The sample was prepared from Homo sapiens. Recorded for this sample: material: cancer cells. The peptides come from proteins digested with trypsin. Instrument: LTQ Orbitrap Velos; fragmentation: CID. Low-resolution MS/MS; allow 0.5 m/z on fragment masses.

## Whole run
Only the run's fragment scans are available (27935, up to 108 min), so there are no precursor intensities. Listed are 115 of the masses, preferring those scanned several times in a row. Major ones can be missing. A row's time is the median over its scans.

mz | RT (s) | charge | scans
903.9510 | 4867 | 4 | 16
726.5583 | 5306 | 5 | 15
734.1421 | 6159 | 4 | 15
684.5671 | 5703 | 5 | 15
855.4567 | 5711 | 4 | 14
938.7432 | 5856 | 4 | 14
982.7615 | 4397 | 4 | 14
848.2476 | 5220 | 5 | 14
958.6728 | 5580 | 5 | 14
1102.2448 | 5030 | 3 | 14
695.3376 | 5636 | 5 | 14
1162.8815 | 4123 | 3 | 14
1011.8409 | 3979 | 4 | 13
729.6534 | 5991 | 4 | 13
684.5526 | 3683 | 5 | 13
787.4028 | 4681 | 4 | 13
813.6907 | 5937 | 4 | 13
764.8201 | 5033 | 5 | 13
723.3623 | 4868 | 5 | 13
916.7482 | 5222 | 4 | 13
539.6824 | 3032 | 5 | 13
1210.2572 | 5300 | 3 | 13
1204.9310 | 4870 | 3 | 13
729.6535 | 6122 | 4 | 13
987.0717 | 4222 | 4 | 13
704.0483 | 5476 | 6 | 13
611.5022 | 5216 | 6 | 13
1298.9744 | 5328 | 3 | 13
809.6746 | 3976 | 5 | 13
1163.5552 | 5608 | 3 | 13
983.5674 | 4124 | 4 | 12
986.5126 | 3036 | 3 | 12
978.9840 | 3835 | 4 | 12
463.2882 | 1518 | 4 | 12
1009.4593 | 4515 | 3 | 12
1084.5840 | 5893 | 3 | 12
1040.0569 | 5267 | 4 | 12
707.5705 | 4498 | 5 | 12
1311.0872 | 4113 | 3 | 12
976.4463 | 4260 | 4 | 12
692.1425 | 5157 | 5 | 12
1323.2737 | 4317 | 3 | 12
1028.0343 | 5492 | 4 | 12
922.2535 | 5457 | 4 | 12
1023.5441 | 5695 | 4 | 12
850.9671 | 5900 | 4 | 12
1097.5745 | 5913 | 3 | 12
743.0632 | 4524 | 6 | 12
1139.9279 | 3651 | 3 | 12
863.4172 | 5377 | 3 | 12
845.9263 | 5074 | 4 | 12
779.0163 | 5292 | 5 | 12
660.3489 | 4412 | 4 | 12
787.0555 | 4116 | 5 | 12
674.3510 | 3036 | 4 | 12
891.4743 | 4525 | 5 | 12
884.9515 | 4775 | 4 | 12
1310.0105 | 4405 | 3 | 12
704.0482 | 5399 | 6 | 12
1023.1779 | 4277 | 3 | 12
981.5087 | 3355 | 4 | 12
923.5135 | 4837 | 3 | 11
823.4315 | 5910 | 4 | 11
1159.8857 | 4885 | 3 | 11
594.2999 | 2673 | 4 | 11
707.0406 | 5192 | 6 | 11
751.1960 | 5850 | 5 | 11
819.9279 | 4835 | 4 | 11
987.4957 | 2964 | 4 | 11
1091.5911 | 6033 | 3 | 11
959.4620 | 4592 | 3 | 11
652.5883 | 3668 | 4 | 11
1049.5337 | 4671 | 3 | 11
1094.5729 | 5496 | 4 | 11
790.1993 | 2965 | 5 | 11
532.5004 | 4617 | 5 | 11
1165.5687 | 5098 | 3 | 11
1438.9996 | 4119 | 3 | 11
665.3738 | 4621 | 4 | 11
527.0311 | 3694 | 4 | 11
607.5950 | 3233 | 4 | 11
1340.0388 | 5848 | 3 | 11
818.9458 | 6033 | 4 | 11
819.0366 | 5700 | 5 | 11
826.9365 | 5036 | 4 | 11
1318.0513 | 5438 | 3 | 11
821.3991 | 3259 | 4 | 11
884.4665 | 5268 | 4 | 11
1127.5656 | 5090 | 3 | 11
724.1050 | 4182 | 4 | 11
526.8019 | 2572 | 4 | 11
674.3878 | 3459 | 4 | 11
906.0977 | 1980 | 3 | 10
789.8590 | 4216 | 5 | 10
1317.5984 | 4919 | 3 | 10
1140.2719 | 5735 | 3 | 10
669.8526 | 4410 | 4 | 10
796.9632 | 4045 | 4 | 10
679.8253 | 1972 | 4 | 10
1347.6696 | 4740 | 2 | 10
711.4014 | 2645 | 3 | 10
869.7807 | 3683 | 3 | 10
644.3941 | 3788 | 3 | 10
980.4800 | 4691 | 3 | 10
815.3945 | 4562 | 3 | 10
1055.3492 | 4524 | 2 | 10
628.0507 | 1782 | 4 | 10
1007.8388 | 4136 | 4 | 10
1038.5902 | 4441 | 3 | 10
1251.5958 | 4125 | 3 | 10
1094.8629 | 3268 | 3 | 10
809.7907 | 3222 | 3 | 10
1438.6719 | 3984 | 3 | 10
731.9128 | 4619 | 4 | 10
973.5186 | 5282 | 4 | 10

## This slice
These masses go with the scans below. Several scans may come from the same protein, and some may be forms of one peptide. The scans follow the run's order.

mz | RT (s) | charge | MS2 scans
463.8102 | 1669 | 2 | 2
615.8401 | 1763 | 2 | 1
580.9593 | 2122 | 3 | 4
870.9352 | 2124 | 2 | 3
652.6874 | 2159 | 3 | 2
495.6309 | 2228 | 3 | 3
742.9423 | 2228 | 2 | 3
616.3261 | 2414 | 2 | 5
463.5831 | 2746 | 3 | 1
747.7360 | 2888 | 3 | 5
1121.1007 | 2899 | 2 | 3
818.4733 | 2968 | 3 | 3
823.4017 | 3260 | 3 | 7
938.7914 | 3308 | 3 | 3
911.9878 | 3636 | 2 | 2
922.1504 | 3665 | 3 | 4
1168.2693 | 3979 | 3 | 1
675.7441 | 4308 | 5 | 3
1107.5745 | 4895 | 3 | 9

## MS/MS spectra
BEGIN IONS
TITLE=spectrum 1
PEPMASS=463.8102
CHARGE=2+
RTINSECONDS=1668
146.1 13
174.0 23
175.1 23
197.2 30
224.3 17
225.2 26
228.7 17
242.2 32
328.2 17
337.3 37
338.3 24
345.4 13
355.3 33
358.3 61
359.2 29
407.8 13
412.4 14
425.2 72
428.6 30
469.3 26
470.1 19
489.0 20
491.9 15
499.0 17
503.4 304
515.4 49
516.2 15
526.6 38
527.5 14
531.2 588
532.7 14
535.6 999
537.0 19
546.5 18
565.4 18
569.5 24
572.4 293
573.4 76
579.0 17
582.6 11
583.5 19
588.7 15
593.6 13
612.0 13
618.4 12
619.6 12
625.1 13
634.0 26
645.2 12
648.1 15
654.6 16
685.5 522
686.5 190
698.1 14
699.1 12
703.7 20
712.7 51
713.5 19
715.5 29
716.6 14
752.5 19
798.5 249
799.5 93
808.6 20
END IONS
First choice: KLLGGLAVR (very strong)
Source protein: Small ribosomal subunit protein uS3 (RPS3, P23396)
Peak identities:
| m/z | ion |
|---|---|
| 515.4 | y5 |
| 572.4 | y6 |
| 685.5 | y7 |
| 798.5 | y8 |
| 242.2 | b2 |
| 355.3 | b3 |
| 469.3 | b5 |
| 225.2 | b2-NH3 |
| 337.3 | b3-H2O |
| 516.2 | y5 M+1 |
| 573.4 | y6 M+1 |
| 686.5 | y7 M+1 |
| 799.5 | y8 M+1 |

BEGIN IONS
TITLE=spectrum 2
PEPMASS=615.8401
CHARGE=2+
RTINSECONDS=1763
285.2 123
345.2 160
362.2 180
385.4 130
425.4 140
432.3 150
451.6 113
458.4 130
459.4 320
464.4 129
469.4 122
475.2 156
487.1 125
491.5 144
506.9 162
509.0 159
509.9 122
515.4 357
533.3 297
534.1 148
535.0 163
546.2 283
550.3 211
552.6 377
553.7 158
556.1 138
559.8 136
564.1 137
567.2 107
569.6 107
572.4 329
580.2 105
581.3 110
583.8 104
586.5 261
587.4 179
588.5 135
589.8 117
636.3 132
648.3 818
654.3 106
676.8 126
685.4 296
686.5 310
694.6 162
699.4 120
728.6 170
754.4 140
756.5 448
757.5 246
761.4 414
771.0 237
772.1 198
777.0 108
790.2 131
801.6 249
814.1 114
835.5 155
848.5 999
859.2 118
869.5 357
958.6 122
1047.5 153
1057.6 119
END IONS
First choice: CEEIAIIPSKK (strong)
Source protein: Small ribosomal subunit protein eS17 (RPS17, P08708)
Peak identities:
| m/z | ion |
|---|---|
| 459.4 | y4 |
| 572.4 | y5 |
| 685.4 | y6 |
| 756.5 | y7 |
| 869.5 | y8 |
| 475.2 | b4 |
| 546.2 | b5 |
| 754.4 | b7-H2O |
| 362.2 | y3 or b3 |
| 757.5 | y7 M+1 |

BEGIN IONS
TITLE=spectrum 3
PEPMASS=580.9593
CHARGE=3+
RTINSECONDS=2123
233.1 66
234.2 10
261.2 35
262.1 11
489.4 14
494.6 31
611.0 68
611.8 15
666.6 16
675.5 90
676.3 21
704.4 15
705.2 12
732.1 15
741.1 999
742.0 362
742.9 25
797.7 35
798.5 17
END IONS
First choice: FIMESGAKGCEVVVSGK (strong)
Source protein: Small ribosomal subunit protein uS3 (RPS3, P23396)
Peak identities:
| m/z | ion |
|---|---|
| 611.0 | y13++ |
| 675.5 | y14++ |
| 741.1 | y15++ |
| 261.2 | b2 |
| 233.1 | a2 |

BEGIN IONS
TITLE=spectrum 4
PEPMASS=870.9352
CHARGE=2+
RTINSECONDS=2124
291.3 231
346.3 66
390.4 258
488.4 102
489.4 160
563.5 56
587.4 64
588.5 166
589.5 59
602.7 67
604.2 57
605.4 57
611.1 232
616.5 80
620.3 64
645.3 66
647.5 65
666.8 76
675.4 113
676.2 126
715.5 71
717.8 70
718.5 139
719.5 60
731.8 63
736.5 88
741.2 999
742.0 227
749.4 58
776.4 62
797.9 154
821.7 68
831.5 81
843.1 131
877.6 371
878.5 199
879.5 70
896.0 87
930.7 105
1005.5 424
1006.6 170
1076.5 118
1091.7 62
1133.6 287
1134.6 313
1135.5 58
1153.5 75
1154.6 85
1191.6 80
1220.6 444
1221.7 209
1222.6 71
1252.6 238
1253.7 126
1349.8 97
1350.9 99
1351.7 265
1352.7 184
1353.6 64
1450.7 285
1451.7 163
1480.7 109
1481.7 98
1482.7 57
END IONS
Same neutral mass as scan 3, at another charge and at about the same time. The peaks in common include that scan's y13++, y14++ and y15++.
First choice: FIMESGAKGCEVVVSGK (strong)
Source protein: Small ribosomal subunit protein uS3 (RPS3, P23396)
Peak identities:
| m/z | ion |
|---|---|
| 291.3 | y3 |
| 390.4 | y4 |
| 489.4 | y5 |
| 588.5 | y6 |
| 877.6 | y9 |
| 1005.5 | y10 |
| 1076.5 | y11 |
| 1133.6 | y12 |
| 1220.6 | y13 |
| 611.1 | y13++ |
| 1349.8 | y14 |
| 675.4 | y14++ |
| 1480.7 | y15 |
| 741.2 | y15++ |
| 736.5 | b7 |
| 1153.5 | b11 |
| 1252.6 | b12 |
| 1351.7 | b13 |
| 1450.7 | b14 |
| 647.5 | b6-H2O |
| 718.5 | b7-H2O |
| 797.9 | y16++ or b16++ |
| 589.5 | y6 M+1 |
| 719.5 | b7-H2O M+1 |
| 878.5 | y9 M+1 |
| 1221.7 | y13 M+1 |
| 1253.7 | b12 M+1 |
| 1350.9 | y14 M+1 |
| 1352.7 | b13 M+1 |
| 1451.7 | b14 M+1 |
| 1481.7 | y15 M+1 |

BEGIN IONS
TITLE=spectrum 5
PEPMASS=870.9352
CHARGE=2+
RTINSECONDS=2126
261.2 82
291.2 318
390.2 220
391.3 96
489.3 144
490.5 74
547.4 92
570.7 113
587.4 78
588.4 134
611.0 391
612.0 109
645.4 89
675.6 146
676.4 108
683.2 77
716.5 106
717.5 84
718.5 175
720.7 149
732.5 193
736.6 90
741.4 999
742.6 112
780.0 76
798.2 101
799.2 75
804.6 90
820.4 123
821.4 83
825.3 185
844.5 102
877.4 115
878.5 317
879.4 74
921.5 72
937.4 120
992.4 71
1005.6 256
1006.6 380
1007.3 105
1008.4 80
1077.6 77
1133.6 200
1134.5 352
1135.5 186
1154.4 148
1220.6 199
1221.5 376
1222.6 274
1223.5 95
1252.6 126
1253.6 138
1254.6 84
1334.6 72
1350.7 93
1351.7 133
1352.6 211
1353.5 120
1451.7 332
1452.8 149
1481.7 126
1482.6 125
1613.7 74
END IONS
Same precursor as scan 4 and at about the same time. The peaks in common include that scan's y5, y6, y9, y10, y12, y13, y13++ and y14++.
First choice: FIMESGAKGCEVVVSGK (strong)
Source protein: Small ribosomal subunit protein uS3 (RPS3, P23396)
Peak identities:
| m/z | ion |
|---|---|
| 291.2 | y3 |
| 390.2 | y4 |
| 489.3 | y5 |
| 588.4 | y6 |
| 717.5 | y7 |
| 820.4 | y8 |
| 877.4 | y9 |
| 1005.6 | y10 |
| 1133.6 | y12 |
| 1220.6 | y13 |
| 611.0 | y13++ |
| 675.6 | y14++ |
| 261.2 | b2 |
| 921.5 | b9 |
| 1252.6 | b12 |
| 1351.7 | b13 |
| 676.4 | b13++ |
| 718.5 | b7-H2O |
| 1006.6 | b10-H2O |
| 1334.6 | b13-NH3 |
| 821.4 | y8 M+1 |

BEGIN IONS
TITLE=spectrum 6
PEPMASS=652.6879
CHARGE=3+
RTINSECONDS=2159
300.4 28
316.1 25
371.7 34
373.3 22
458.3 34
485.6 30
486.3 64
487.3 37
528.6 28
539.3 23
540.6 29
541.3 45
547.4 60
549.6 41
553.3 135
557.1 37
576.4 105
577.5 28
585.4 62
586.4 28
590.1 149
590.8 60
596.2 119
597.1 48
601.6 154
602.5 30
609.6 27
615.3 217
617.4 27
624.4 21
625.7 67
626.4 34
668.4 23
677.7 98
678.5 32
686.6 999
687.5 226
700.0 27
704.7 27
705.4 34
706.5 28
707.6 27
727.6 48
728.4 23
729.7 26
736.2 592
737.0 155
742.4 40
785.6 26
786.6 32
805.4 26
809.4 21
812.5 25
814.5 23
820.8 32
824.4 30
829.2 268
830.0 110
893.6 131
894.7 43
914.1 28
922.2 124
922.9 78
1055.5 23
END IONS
First choice: LGEWVGLCKIDREGKPR (strong)
Source protein: Small ribosomal subunit protein eS12 (RPS12, P25398)
Peak identities:
| m/z | ion |
|---|---|
| 742.4 | y6 |
| 601.6 | y10++ |
| 686.6 | y12++ |
| 736.2 | y13++ |
| 829.2 | y14++ |
| 553.3 | y14+++ |
| 893.6 | y15++ |
| 596.2 | y15+++ |
| 922.2 | y16++ |
| 615.3 | y16+++ |
| 486.3 | b4 |
| 585.4 | b5 |
| 590.1 | y15-H2O+++ |
| 677.7 | y12-H2O++ or b12-NH3++ |

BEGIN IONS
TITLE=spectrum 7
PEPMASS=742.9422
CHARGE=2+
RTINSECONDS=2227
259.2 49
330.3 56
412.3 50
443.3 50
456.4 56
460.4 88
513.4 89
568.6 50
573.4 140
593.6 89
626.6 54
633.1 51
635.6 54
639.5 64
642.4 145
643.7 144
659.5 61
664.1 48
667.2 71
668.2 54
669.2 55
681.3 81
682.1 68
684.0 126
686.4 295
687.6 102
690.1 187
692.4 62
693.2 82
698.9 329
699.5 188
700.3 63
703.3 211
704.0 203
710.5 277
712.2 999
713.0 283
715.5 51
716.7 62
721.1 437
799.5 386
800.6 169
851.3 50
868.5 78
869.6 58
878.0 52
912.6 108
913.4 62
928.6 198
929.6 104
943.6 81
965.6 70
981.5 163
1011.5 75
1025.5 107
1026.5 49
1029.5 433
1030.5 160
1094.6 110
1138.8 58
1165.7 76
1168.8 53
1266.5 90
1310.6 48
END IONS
First choice: TPTRTEIIILATR (very strong)
Source protein: Small ribosomal subunit protein uS3 (RPS3, P23396)
Peak identities:
| m/z | ion |
|---|---|
| 460.4 | y4 |
| 573.4 | y5 |
| 799.5 | y7 |
| 928.6 | y8 |
| 1029.5 | y9 |
| 593.6 | y10++ |
| 692.4 | y12++ |
| 456.4 | b4 |
| 912.6 | b8 |
| 1025.5 | b9 |
| 513.4 | b9++ |
| 1138.8 | b10 |
| 259.2 | y2-NH3 |
| 330.3 | y3-NH3 |
| 443.3 | y4-NH3 |
| 1168.8 | y10-NH3 |
| 686.4 | b6 or y6 |
| 800.6 | y7 M+1 |
| 913.4 | b8 M+1 |
| 929.6 | y8 M+1 |
| 1026.5 | b9 M+1 |
| 1030.5 | y9 M+1 |

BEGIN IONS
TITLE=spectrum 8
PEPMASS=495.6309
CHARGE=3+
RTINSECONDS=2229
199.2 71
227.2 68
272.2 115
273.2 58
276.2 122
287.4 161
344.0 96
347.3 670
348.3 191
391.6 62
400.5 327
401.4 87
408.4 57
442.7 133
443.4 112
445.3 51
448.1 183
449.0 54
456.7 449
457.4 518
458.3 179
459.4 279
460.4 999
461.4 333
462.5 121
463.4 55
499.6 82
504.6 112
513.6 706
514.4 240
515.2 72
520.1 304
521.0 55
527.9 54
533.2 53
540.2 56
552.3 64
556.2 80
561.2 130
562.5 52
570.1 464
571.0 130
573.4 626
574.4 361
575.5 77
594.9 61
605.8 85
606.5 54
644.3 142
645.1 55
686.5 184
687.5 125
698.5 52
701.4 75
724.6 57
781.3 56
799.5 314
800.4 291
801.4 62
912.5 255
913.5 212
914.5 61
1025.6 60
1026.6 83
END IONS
Same neutral mass as scan 7, in a different charge state and at about the same time. Shared peaks include that scan's b8, b9, b9++, y4 and y5.
First choice: TPTRTEIIILATR (very strong)
Source protein: Small ribosomal subunit protein uS3 (RPS3, P23396)
Peak identities:
| m/z | ion |
|---|---|
| 276.2 | y2 |
| 347.3 | y3 |
| 460.4 | y4 |
| 573.4 | y5 |
| 287.4 | y5++ |
| 686.5 | y6 |
| 644.3 | y11++ |
| 199.2 | b2 |
| 799.5 | b7 |
| 912.5 | b8 |
| 456.7 | b8++ |
| 1025.6 | b9 |
| 513.6 | b9++ |
| 570.1 | b10++ |
| 605.8 | b11++ |
| 443.4 | y4-NH3 |
| 504.6 | b9-H2O++ |
| 272.2 | a3 |
| 344.0 | y6++ or b6++ |
| 400.5 | y7++ or b7++ |
| 461.4 | y4 M+1 |

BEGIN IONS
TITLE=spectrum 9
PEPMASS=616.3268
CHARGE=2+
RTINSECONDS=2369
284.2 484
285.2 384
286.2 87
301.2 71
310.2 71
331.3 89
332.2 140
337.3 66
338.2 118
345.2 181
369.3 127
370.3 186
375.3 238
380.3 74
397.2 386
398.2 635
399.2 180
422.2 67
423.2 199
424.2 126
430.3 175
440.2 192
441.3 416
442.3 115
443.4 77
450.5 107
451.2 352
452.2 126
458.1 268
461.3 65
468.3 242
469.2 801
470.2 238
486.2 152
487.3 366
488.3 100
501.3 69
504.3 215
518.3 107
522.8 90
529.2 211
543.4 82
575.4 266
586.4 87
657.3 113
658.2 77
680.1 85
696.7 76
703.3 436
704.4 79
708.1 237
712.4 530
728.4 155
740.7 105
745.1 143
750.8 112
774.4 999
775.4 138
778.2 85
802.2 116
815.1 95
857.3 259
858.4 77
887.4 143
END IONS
First choice: GLCAIAQAESLR (strong)
Source protein: Small ribosomal subunit protein uS3 (RPS3, P23396)
Peak identities:
| m/z | ion |
|---|---|
| 375.3 | y3 |
| 504.3 | y4 |
| 575.4 | y5 |
| 703.3 | y6 |
| 774.4 | y7 |
| 887.4 | y8 |
| 345.2 | b4 |
| 458.1 | b5 |
| 529.2 | b6 |
| 657.3 | b7 |
| 728.4 | b8 |
| 857.3 | b9 |
| 486.2 | y4-H2O |
| 440.2 | b5-H2O |
| 430.3 | a5 |
| 501.3 | a6 |
| 704.4 | y6 M+1 |
| 775.4 | y7 M+1 |
| 858.4 | b9 M+1 |

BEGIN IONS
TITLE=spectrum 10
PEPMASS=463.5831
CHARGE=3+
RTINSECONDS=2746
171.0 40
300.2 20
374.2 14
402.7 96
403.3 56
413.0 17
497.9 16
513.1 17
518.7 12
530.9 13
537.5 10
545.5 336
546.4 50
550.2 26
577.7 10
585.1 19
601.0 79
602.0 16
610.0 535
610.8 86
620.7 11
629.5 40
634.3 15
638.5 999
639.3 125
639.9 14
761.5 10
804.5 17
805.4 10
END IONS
Relative to scan 6, this peptide measures about 567.31 Da lighter. Shifted by that mass, divided by the ion's charge: that scan's y12++ to 402.7 (y7++ here), y14++ to 545.5 (y9++ here), y15++ to 610.0 (y10++ here), y16++ to 638.5 (y11++ here).
First choice: LGEWVGLCKIDR (strong)
Source protein: Small ribosomal subunit protein eS12 (RPS12, P25398)
Peak identities:
| m/z | ion |
|---|---|
| 403.3 | y3 |
| 402.7 | y7++ |
| 545.5 | y9++ |
| 610.0 | y10++ |
| 638.5 | y11++ |
| 171.0 | b2 |
| 300.2 | b3 |
| 550.2 | b10++ |
| 601.0 | y10-H2O++ |
| 629.5 | y11-H2O++ |

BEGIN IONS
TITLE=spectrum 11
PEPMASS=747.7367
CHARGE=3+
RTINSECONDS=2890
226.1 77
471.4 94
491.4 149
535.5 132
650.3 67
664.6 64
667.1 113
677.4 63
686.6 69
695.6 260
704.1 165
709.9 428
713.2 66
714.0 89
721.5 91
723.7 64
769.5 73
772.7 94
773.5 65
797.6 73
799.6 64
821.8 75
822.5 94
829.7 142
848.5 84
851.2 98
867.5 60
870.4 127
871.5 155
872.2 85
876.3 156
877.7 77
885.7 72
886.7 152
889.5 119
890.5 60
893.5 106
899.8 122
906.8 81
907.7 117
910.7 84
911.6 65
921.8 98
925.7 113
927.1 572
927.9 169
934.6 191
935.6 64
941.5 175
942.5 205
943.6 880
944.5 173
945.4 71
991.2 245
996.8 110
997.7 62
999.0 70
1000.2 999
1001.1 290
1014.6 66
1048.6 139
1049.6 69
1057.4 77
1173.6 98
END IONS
First choice: DKLNNLVLFDKATYDKLCK (strong)
Source protein: Small ribosomal subunit protein eS25 (RPS25, P62851)
Peak identities:
| m/z | ion |
|---|---|
| 491.4 | y4 |
| 870.4 | y7 |
| 941.5 | y8 |
| 535.5 | y9++ |
| 772.7 | y13++ |
| 797.6 | b7 |
| 910.7 | b8 |
| 1057.4 | b9 |
| 686.6 | b12++ |
| 876.3 | b15++ |
| 996.8 | b17++ |
| 714.0 | y12-H2O++ |
| 226.1 | b2-H2O |
| 893.5 | b8-NH3 |
| 677.4 | b12-H2O++ |
| 471.4 | b4 or y8++ |

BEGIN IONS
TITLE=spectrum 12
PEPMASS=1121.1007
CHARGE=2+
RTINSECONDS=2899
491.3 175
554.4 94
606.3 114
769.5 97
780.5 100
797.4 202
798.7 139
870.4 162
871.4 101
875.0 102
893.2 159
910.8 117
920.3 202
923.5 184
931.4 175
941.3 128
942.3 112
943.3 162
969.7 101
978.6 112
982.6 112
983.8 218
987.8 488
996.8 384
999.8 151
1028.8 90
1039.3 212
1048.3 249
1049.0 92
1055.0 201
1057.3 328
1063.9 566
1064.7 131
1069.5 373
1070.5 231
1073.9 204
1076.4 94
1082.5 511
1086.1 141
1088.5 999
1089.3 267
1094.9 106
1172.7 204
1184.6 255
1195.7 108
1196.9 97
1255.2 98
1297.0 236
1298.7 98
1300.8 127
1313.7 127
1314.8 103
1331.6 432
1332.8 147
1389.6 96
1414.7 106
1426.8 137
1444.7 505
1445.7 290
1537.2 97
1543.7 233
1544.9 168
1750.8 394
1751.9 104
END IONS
The same neutral mass as scan 11, at another charge and at about the same time. The peaks in common include scan 11's b7, b17++, y4 and y7.
First choice: DKLNNLVLFDKATYDKLCK (strong)
Source protein: Small ribosomal subunit protein eS25 (RPS25, P62851)
Peak identities:
| m/z | ion |
|---|---|
| 491.3 | y4 |
| 606.3 | y5 |
| 870.4 | y7 |
| 1069.5 | y9 |
| 1184.6 | y10 |
| 1331.6 | y11 |
| 1444.7 | y12 |
| 1543.7 | y13 |
| 999.8 | y17++ |
| 1063.9 | y18++ |
| 797.4 | b7 |
| 1172.7 | b10 |
| 1300.8 | b11 |
| 1750.8 | b15 |
| 996.8 | b17++ |
| 871.4 | y7 M+1 |
| 1070.5 | y9 M+1 |
| 1332.8 | y11 M+1 |
| 1445.7 | y12 M+1 |
| 1544.9 | y13 M+1 |
| 1751.9 | b15 M+1 |

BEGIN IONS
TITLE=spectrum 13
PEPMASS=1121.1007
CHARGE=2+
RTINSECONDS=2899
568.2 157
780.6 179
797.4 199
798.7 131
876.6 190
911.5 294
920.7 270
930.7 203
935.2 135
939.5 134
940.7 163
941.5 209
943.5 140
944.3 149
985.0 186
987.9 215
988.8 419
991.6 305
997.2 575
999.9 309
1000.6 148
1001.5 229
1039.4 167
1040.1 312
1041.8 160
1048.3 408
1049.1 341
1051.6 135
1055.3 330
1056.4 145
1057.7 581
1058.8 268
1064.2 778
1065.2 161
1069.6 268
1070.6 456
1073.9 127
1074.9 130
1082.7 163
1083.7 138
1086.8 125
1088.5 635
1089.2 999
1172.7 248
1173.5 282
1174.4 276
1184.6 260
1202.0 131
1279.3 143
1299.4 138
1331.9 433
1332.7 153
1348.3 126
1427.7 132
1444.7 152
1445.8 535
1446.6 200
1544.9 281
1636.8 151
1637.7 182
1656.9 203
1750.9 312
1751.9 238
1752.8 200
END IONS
The same precursor as scan 12 and at about the same time. The peaks in common include scan 12's b7, b10, b15, y9, y10, y12 and y17++.
First choice: DKLNNLVLFDKATYDKLCK (strong)
Source protein: Small ribosomal subunit protein eS25 (RPS25, P62851)
Peak identities:
| m/z | ion |
|---|---|
| 941.5 | y8 |
| 1069.6 | y9 |
| 1184.6 | y10 |
| 1444.7 | y12 |
| 1656.9 | y14 |
| 999.9 | y17++ |
| 797.4 | b7 |
| 1057.7 | b9 |
| 1172.7 | b10 |
| 1750.9 | b15 |
| 1048.3 | b18++ |
| 1051.6 | y9-H2O |
| 1427.7 | y12-NH3 |
| 568.2 | b5-NH3 |
| 780.6 | b7-NH3 |
| 1058.8 | b9 M+1 |
| 1751.9 | b15 M+1 |

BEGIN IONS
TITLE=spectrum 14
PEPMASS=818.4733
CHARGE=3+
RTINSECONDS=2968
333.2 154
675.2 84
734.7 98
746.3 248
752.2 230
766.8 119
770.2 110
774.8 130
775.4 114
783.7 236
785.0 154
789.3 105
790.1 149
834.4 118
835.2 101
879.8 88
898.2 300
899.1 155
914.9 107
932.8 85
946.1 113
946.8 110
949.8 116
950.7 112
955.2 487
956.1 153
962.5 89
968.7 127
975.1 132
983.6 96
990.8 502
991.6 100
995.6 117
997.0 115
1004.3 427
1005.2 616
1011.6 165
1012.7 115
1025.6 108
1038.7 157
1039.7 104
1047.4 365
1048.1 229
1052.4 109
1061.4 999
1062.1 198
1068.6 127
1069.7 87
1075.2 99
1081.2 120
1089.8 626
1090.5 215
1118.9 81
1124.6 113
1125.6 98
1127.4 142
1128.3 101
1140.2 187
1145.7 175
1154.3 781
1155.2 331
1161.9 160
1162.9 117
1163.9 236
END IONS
First choice: VTPTRTEIIILATRTQNVLGEK (very strong)
Source protein: Small ribosomal subunit protein uS3 (RPS3, P23396)
Peak identities:
| m/z | ion |
|---|---|
| 333.2 | y3 |
| 1145.7 | y10 |
| 835.2 | y15++ |
| 1127.4 | y20++ |
| 1011.6 | b9 |
| 1124.6 | b10 |
| 783.7 | b14++ |
| 898.2 | b16++ |
| 955.2 | b17++ |
| 1004.3 | b18++ |
| 1061.4 | b19++ |
| 1089.8 | b20++ |
| 1154.3 | b21++ |
| 1012.7 | b9 M+1 |
| 1125.6 | b10 M+1 |

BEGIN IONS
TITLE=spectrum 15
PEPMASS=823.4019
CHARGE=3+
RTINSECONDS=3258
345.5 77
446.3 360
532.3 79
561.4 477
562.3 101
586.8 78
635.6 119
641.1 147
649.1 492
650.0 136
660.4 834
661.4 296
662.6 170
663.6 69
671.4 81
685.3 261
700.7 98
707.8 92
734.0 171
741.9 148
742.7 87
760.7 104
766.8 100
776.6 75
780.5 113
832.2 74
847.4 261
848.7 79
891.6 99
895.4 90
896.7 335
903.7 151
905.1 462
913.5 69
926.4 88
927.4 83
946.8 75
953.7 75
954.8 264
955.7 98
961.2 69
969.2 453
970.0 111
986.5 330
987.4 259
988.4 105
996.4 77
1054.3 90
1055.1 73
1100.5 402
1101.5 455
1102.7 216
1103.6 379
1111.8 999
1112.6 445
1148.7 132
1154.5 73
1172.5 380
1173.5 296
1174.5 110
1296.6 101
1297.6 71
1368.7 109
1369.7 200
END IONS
First choice: FVDGLMIHSGDPVNYYVDTAVR (very strong)
Source protein: Small ribosomal subunit protein uS3 (RPS3, P23396)
Peak identities:
| m/z | ion |
|---|---|
| 446.3 | y4 |
| 561.4 | y5 |
| 660.4 | y6 |
| 986.5 | y8 |
| 1100.5 | y9 |
| 1296.6 | y11 |
| 649.1 | y11++ |
| 847.4 | y15++ |
| 903.7 | y16++ |
| 969.2 | y17++ |
| 1054.3 | y19++ |
| 1111.8 | y20++ |
| 532.3 | b5 |
| 776.6 | b7 |
| 913.5 | b8 |
| 1172.5 | b11 |
| 586.8 | b11++ |
| 635.6 | b12++ |
| 1368.7 | b13 |
| 685.3 | b13++ |
| 741.9 | b14++ |
| 905.1 | b16++ |
| 954.8 | b17++ |
| 1154.5 | b11-H2O |
| 562.3 | y5 M+1 |
| 661.4 | y6 M+1 |
| 987.4 | y8 M+1 |
| 1173.5 | b11 M+1 |
| 1297.6 | y11 M+1 |

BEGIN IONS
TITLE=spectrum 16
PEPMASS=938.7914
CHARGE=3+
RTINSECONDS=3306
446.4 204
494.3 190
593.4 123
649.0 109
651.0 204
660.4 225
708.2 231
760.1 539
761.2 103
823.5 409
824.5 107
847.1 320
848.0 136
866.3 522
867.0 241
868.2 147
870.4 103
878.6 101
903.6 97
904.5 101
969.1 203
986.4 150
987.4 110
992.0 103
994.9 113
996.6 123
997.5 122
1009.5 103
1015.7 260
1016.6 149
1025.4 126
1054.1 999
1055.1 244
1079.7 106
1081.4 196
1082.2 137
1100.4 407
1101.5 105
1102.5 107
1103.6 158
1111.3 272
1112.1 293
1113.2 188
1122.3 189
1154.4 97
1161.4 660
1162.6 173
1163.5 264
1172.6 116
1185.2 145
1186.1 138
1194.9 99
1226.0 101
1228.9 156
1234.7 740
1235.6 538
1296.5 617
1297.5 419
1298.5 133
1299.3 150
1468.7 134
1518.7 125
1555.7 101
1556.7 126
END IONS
Compared with scan 15, the neutral mass is about 346.17 Da heavier. Shared peaks include that scan's y8, y9, y11, y11++, y15++, y16++, y17++ and y19++. Shifted by that mass, divided by the ion's charge: scan 15's b5 to 878.6 (b8 here), b11 to 1518.7 (b14 here), b11++ to 760.1 (b14++ here).
First choice: SMKFVDGLMIHSGDPVNYYVDTAVR (very strong)
Source protein: Small ribosomal subunit protein uS3 (RPS3, P23396)
Peak identities:
| m/z | ion |
|---|---|
| 446.4 | y4 |
| 660.4 | y6 |
| 823.5 | y7 |
| 986.4 | y8 |
| 1100.4 | y9 |
| 1296.5 | y11 |
| 649.0 | y11++ |
| 1468.7 | y13 |
| 1555.7 | y14 |
| 847.1 | y15++ |
| 903.6 | y16++ |
| 969.1 | y17++ |
| 1025.4 | y18++ |
| 1054.1 | y19++ |
| 1161.4 | y21++ |
| 1234.7 | y22++ |
| 866.3 | y23+++ |
| 494.3 | b4 |
| 593.4 | b5 |
| 708.2 | b6 |
| 878.6 | b8 |
| 1009.5 | b9 |
| 1518.7 | b14 |
| 760.1 | b14++ |
| 996.6 | b18++ |
| 1185.2 | b21++ |
| 824.5 | y7 M+1 |
| 987.4 | y8 M+1 |
| 1101.5 | y9 M+1 |
| 1297.5 | y11 M+1 |

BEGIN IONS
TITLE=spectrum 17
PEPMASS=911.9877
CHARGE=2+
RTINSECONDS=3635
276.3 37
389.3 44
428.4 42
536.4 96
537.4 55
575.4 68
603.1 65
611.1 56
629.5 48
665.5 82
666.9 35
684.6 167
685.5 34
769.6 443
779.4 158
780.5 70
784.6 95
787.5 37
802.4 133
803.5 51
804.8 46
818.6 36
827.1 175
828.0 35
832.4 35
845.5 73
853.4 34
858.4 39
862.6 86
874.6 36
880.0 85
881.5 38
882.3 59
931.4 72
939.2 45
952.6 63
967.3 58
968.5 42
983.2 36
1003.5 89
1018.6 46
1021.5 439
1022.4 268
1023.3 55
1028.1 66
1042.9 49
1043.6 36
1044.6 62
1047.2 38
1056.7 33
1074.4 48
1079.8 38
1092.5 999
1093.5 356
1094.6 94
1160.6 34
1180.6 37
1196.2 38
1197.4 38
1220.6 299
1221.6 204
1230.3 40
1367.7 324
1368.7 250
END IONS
First choice: VADGIFKAELNEFLTR (very strong)
Source protein: Small ribosomal subunit protein uS3 (RPS3, P23396)
Peak identities:
| m/z | ion |
|---|---|
| 276.3 | y2 |
| 389.3 | y3 |
| 536.4 | y4 |
| 665.5 | y5 |
| 779.4 | y6 |
| 1021.5 | y8 |
| 1092.5 | y9 |
| 1220.6 | y10 |
| 1367.7 | y11 |
| 684.6 | y11++ |
| 769.6 | y13++ |
| 827.1 | y14++ |
| 862.6 | y15++ |
| 603.1 | b6 |
| 802.4 | b8 |
| 931.4 | b9 |
| 1044.6 | b10 |
| 1003.5 | y8-H2O |
| 1074.4 | y9-H2O |
| 428.4 | a5 |
| 575.4 | a6 |
| 780.5 | y6 M+1 |
| 803.5 | b8 M+1 |
| 1022.4 | y8 M+1 |
| 1093.5 | y9 M+1 |
| 1221.6 | y10 M+1 |
| 1368.7 | y11 M+1 |

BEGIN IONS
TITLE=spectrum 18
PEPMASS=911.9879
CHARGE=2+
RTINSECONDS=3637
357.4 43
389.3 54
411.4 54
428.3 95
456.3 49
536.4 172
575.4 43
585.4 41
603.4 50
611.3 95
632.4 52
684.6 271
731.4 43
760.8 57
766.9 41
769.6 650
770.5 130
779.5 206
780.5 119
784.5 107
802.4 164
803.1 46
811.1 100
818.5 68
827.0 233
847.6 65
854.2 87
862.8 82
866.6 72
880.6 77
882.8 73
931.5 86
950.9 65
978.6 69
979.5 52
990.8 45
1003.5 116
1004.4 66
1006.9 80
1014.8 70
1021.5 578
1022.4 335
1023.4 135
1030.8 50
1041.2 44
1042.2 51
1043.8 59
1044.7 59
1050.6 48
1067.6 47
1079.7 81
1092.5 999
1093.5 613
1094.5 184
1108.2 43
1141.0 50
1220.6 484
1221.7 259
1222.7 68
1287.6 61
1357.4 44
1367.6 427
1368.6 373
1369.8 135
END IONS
The same precursor as scan 17 and at about the same time. The peaks in common include scan 17's y8, y9, y10, y11, y11++, y13++, y14++ and y15++.
First choice: VADGIFKAELNEFLTR (very strong)
Source protein: Small ribosomal subunit protein uS3 (RPS3, P23396)
Peak identities:
| m/z | ion |
|---|---|
| 389.3 | y3 |
| 536.4 | y4 |
| 779.5 | y6 |
| 1021.5 | y8 |
| 1092.5 | y9 |
| 1220.6 | y10 |
| 611.3 | y10++ |
| 1367.6 | y11 |
| 684.6 | y11++ |
| 769.6 | y13++ |
| 827.0 | y14++ |
| 862.8 | y15++ |
| 456.3 | b5 |
| 731.4 | b7 |
| 802.4 | b8 |
| 931.5 | b9 |
| 1287.6 | b12 |
| 1003.5 | y8-H2O |
| 784.5 | b8-H2O |
| 780.5 | y6 M+1 |
| 1022.4 | y8 M+1 |
| 1093.5 | y9 M+1 |
| 1221.7 | y10 M+1 |
| 1368.6 | y11 M+1 |

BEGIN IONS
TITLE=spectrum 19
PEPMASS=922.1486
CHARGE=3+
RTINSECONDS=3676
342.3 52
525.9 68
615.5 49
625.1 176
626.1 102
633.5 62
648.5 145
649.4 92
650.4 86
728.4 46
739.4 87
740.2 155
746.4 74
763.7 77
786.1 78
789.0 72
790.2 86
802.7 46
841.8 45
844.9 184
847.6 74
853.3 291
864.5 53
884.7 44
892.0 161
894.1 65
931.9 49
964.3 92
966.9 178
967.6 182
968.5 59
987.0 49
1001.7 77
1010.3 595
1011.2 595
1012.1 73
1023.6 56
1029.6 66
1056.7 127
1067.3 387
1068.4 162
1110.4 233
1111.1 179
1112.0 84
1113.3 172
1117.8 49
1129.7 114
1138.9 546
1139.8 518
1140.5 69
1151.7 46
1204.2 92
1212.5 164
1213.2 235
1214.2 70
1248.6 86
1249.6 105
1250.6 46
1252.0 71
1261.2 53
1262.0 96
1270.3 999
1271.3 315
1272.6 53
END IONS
First choice: LLDFGSLSNLQVTQPTVGMN[Deamidated]FKTPR (strong)
Source protein: Small ribosomal subunit protein eS17 (RPS17, P08708)
Peak identities:
| m/z | ion |
|---|---|
| 648.5 | y5 |
| 525.9 | y9++ |
| 1151.7 | y10 |
| 1248.6 | y11 |
| 625.1 | y11++ |
| 739.4 | y13++ |
| 789.0 | y14++ |
| 853.3 | y15++ |
| 966.9 | y17++ |
| 1010.3 | y18++ |
| 1110.4 | y20++ |
| 1138.9 | y21++ |
| 1212.5 | y22++ |
| 342.3 | b3 |
| 633.5 | b6 |
| 746.4 | b7 |
| 1129.7 | y21-H2O++ |
| 728.4 | b7-H2O |

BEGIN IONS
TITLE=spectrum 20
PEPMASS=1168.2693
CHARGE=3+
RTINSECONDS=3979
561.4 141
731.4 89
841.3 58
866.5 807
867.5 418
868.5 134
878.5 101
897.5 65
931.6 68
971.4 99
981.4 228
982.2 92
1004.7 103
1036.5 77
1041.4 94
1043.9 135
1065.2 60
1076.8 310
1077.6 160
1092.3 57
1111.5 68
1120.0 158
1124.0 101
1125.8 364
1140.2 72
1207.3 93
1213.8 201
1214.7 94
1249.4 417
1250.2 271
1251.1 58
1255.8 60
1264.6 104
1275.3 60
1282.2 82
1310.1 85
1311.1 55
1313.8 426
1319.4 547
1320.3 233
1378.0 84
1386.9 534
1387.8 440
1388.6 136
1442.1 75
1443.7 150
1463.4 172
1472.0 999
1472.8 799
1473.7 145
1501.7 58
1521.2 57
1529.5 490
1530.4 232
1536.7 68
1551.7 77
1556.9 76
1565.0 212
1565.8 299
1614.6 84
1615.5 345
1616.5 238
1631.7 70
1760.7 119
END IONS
First choice: KFVADGIFKAELNEFLTRELAEDGYSGVEVR (very strong)
Source protein: Small ribosomal subunit protein uS3 (RPS3, P23396)
Peak identities:
| m/z | ion |
|---|---|
| 866.5 | y8 |
| 981.4 | y9 |
| 897.5 | y16++ |
| 971.4 | y17++ |
| 1213.8 | y21++ |
| 1249.4 | y22++ |
| 1386.9 | y24++ |
| 1443.7 | y25++ |
| 1472.0 | y26++ |
| 1529.5 | y27++ |
| 1565.0 | y28++ |
| 1043.9 | y28+++ |
| 1614.6 | y29++ |
| 1076.8 | y29+++ |
| 1125.8 | y30+++ |
| 561.4 | b5 |
| 731.4 | b7 |
| 878.5 | b8 |
| 1319.4 | b23++ |
| 1501.7 | b27++ |
| 1615.5 | b29++ |
| 1140.2 | y20-H2O++ |
| 1310.1 | b23-H2O++ |
| 867.5 | y8 M+1 |

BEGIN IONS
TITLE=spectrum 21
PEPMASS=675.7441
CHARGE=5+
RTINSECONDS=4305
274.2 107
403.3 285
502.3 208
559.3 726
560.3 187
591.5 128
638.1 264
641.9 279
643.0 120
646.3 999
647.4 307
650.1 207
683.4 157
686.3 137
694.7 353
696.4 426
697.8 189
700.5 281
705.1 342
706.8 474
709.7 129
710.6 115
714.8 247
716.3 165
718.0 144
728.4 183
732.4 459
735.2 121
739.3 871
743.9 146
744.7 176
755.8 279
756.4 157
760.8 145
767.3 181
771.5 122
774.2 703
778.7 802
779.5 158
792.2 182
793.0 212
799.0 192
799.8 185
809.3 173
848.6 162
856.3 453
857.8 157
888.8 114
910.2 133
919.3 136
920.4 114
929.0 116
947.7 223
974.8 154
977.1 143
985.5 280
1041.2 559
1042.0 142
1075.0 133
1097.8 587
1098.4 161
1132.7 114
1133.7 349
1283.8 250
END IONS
First choice: FVADGIFKAELNEFLTRELAEDGYSGVEVR (strong)
Source protein: Small ribosomal subunit protein uS3 (RPS3, P23396)
Peak identities:
| m/z | ion |
|---|---|
| 274.2 | y2 |
| 403.3 | y3 |
| 502.3 | y4 |
| 559.3 | y5 |
| 646.3 | y6 |
| 809.3 | y7 |
| 591.5 | y11++ |
| 718.0 | b13++ |
| 1041.2 | b18++ |
| 694.7 | b18+++ |
| 1097.8 | b19++ |
| 799.0 | b21+++ |
| 1283.8 | b23++ |
| 856.3 | b23+++ |
| 732.4 | b19+++ or b7-H2O |
| 560.3 | y5 M+1 |
| 647.4 | y6 M+1 |

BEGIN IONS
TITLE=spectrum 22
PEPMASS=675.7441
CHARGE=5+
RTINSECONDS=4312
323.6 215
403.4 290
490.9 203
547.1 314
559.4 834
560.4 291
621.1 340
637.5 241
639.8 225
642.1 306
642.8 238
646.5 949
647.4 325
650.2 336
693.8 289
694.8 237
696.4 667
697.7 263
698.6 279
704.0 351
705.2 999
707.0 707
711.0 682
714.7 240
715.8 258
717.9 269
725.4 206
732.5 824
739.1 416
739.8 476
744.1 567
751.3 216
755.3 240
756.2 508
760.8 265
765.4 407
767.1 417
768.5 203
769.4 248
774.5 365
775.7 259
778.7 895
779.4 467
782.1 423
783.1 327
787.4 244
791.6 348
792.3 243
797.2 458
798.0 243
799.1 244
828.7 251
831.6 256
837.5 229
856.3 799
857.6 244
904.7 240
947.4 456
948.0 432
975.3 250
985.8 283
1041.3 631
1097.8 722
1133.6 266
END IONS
Same precursor as scan 21 and at about the same time. The peaks in common include that scan's b13++, b18++, b19++, b21+++, b23+++, y3, y5 and y6.
First choice: FVADGIFKAELNEFLTRELAEDGYSGVEVR (strong)
Source protein: Small ribosomal subunit protein uS3 (RPS3, P23396)
Peak identities:
| m/z | ion |
|---|---|
| 403.4 | y3 |
| 559.4 | y5 |
| 646.5 | y6 |
| 323.6 | y6++ |
| 717.9 | b13++ |
| 791.6 | b14++ |
| 1041.3 | b18++ |
| 1097.8 | b19++ |
| 799.1 | b21+++ |
| 856.3 | b23+++ |
| 792.3 | y7-NH3 |
| 560.4 | y5 M+1 |
| 647.4 | y6 M+1 |

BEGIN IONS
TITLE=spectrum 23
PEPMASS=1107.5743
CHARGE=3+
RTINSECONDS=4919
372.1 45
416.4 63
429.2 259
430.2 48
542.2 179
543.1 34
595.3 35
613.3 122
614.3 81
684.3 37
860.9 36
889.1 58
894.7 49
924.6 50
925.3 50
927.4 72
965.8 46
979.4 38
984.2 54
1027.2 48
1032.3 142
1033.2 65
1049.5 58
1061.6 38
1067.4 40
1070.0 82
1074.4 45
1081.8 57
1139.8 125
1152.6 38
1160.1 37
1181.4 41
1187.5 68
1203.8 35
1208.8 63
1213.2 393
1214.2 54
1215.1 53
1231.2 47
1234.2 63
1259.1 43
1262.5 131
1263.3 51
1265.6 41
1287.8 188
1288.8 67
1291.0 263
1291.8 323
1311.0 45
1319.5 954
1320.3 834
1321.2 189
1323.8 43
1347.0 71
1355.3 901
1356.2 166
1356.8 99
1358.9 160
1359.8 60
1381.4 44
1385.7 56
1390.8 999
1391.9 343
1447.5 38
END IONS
First choice: [Acetyl]-AEEGIAAGGVM[Oxidation]DVNTALQEVLKTALIHDGLAR (strong)
Source protein: Small ribosomal subunit protein eS12 (RPS12, P25398)
Peak identities:
| m/z | ion |
|---|---|
| 416.4 | y4 |
| 894.7 | y8 |
| 965.8 | y9 |
| 889.1 | y16++ |
| 924.6 | y17++ |
| 1032.3 | y19++ |
| 1081.8 | y20++ |
| 1262.5 | y23++ |
| 1291.0 | y24++ |
| 1319.5 | y25++ |
| 1070.0 | y31+++ |
| 372.1 | b3 |
| 429.2 | b4 |
| 542.2 | b5 |
| 613.3 | b6 |
| 684.3 | b7 |
| 595.3 | b6-H2O |
| 430.2 | b4 M+1 |
| 543.1 | b5 M+1 |

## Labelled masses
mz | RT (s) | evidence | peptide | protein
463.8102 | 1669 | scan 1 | KLLGGLAVR | RPS3
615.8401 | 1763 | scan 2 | CEEIAIIPSKK | RPS17
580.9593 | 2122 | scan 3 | FIMESGAKGCEVVVSGK | RPS3
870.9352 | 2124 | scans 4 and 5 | FIMESGAKGCEVVVSGK | RPS3
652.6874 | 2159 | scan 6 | LGEWVGLCKIDREGKPR | RPS12
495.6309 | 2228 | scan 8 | TPTRTEIIILATR | RPS3
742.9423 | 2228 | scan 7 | TPTRTEIIILATR | RPS3
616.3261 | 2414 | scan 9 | GLCAIAQAESLR | RPS3
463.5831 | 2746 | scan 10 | LGEWVGLCKIDR | RPS12
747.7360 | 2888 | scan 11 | DKLNNLVLFDKATYDKLCK | RPS25
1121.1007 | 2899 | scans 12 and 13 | DKLNNLVLFDKATYDKLCK | RPS25
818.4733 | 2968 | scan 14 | VTPTRTEIIILATRTQNVLGEK | RPS3
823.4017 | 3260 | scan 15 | FVDGLMIHSGDPVNYYVDTAVR | RPS3
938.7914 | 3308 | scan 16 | SMKFVDGLMIHSGDPVNYYVDTAVR | RPS3
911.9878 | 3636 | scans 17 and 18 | VADGIFKAELNEFLTR | RPS3
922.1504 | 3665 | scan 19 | LLDFGSLSNLQVTQPTVGMN[Deamidated]FKTPR | RPS17
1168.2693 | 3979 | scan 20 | KFVADGIFKAELNEFLTRELAEDGYSGVEVR | RPS3
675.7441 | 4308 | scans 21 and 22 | FVADGIFKAELNEFLTRELAEDGYSGVEVR | RPS3
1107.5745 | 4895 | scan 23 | [Acetyl]-AEEGIAAGGVM[Oxidation]DVNTALQEVLKTALIHDGLAR | RPS12

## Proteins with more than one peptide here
- Scans 1, 3, 4, 5, 7, 8, 9, 14, 15, 16, 17, 18, 20, 21 and 22: 10 peptides of Small ribosomal subunit protein uS3 (RPS3, P23396). These scans cover residues 10-62, 95-106, 108-116, 125-141 and 149-173 of its 243 residues.
- Scans 2 and 19: 2 peptides of Small ribosomal subunit protein eS17 (RPS17, P08708). These scans cover residues 35-45 and 108-132 of its 135 residues.
- Scans 6, 10 and 23: 3 peptides of Small ribosomal subunit protein eS12 (RPS12, P25398). These scans cover residues 2-33 and 85-101 of its 132 residues.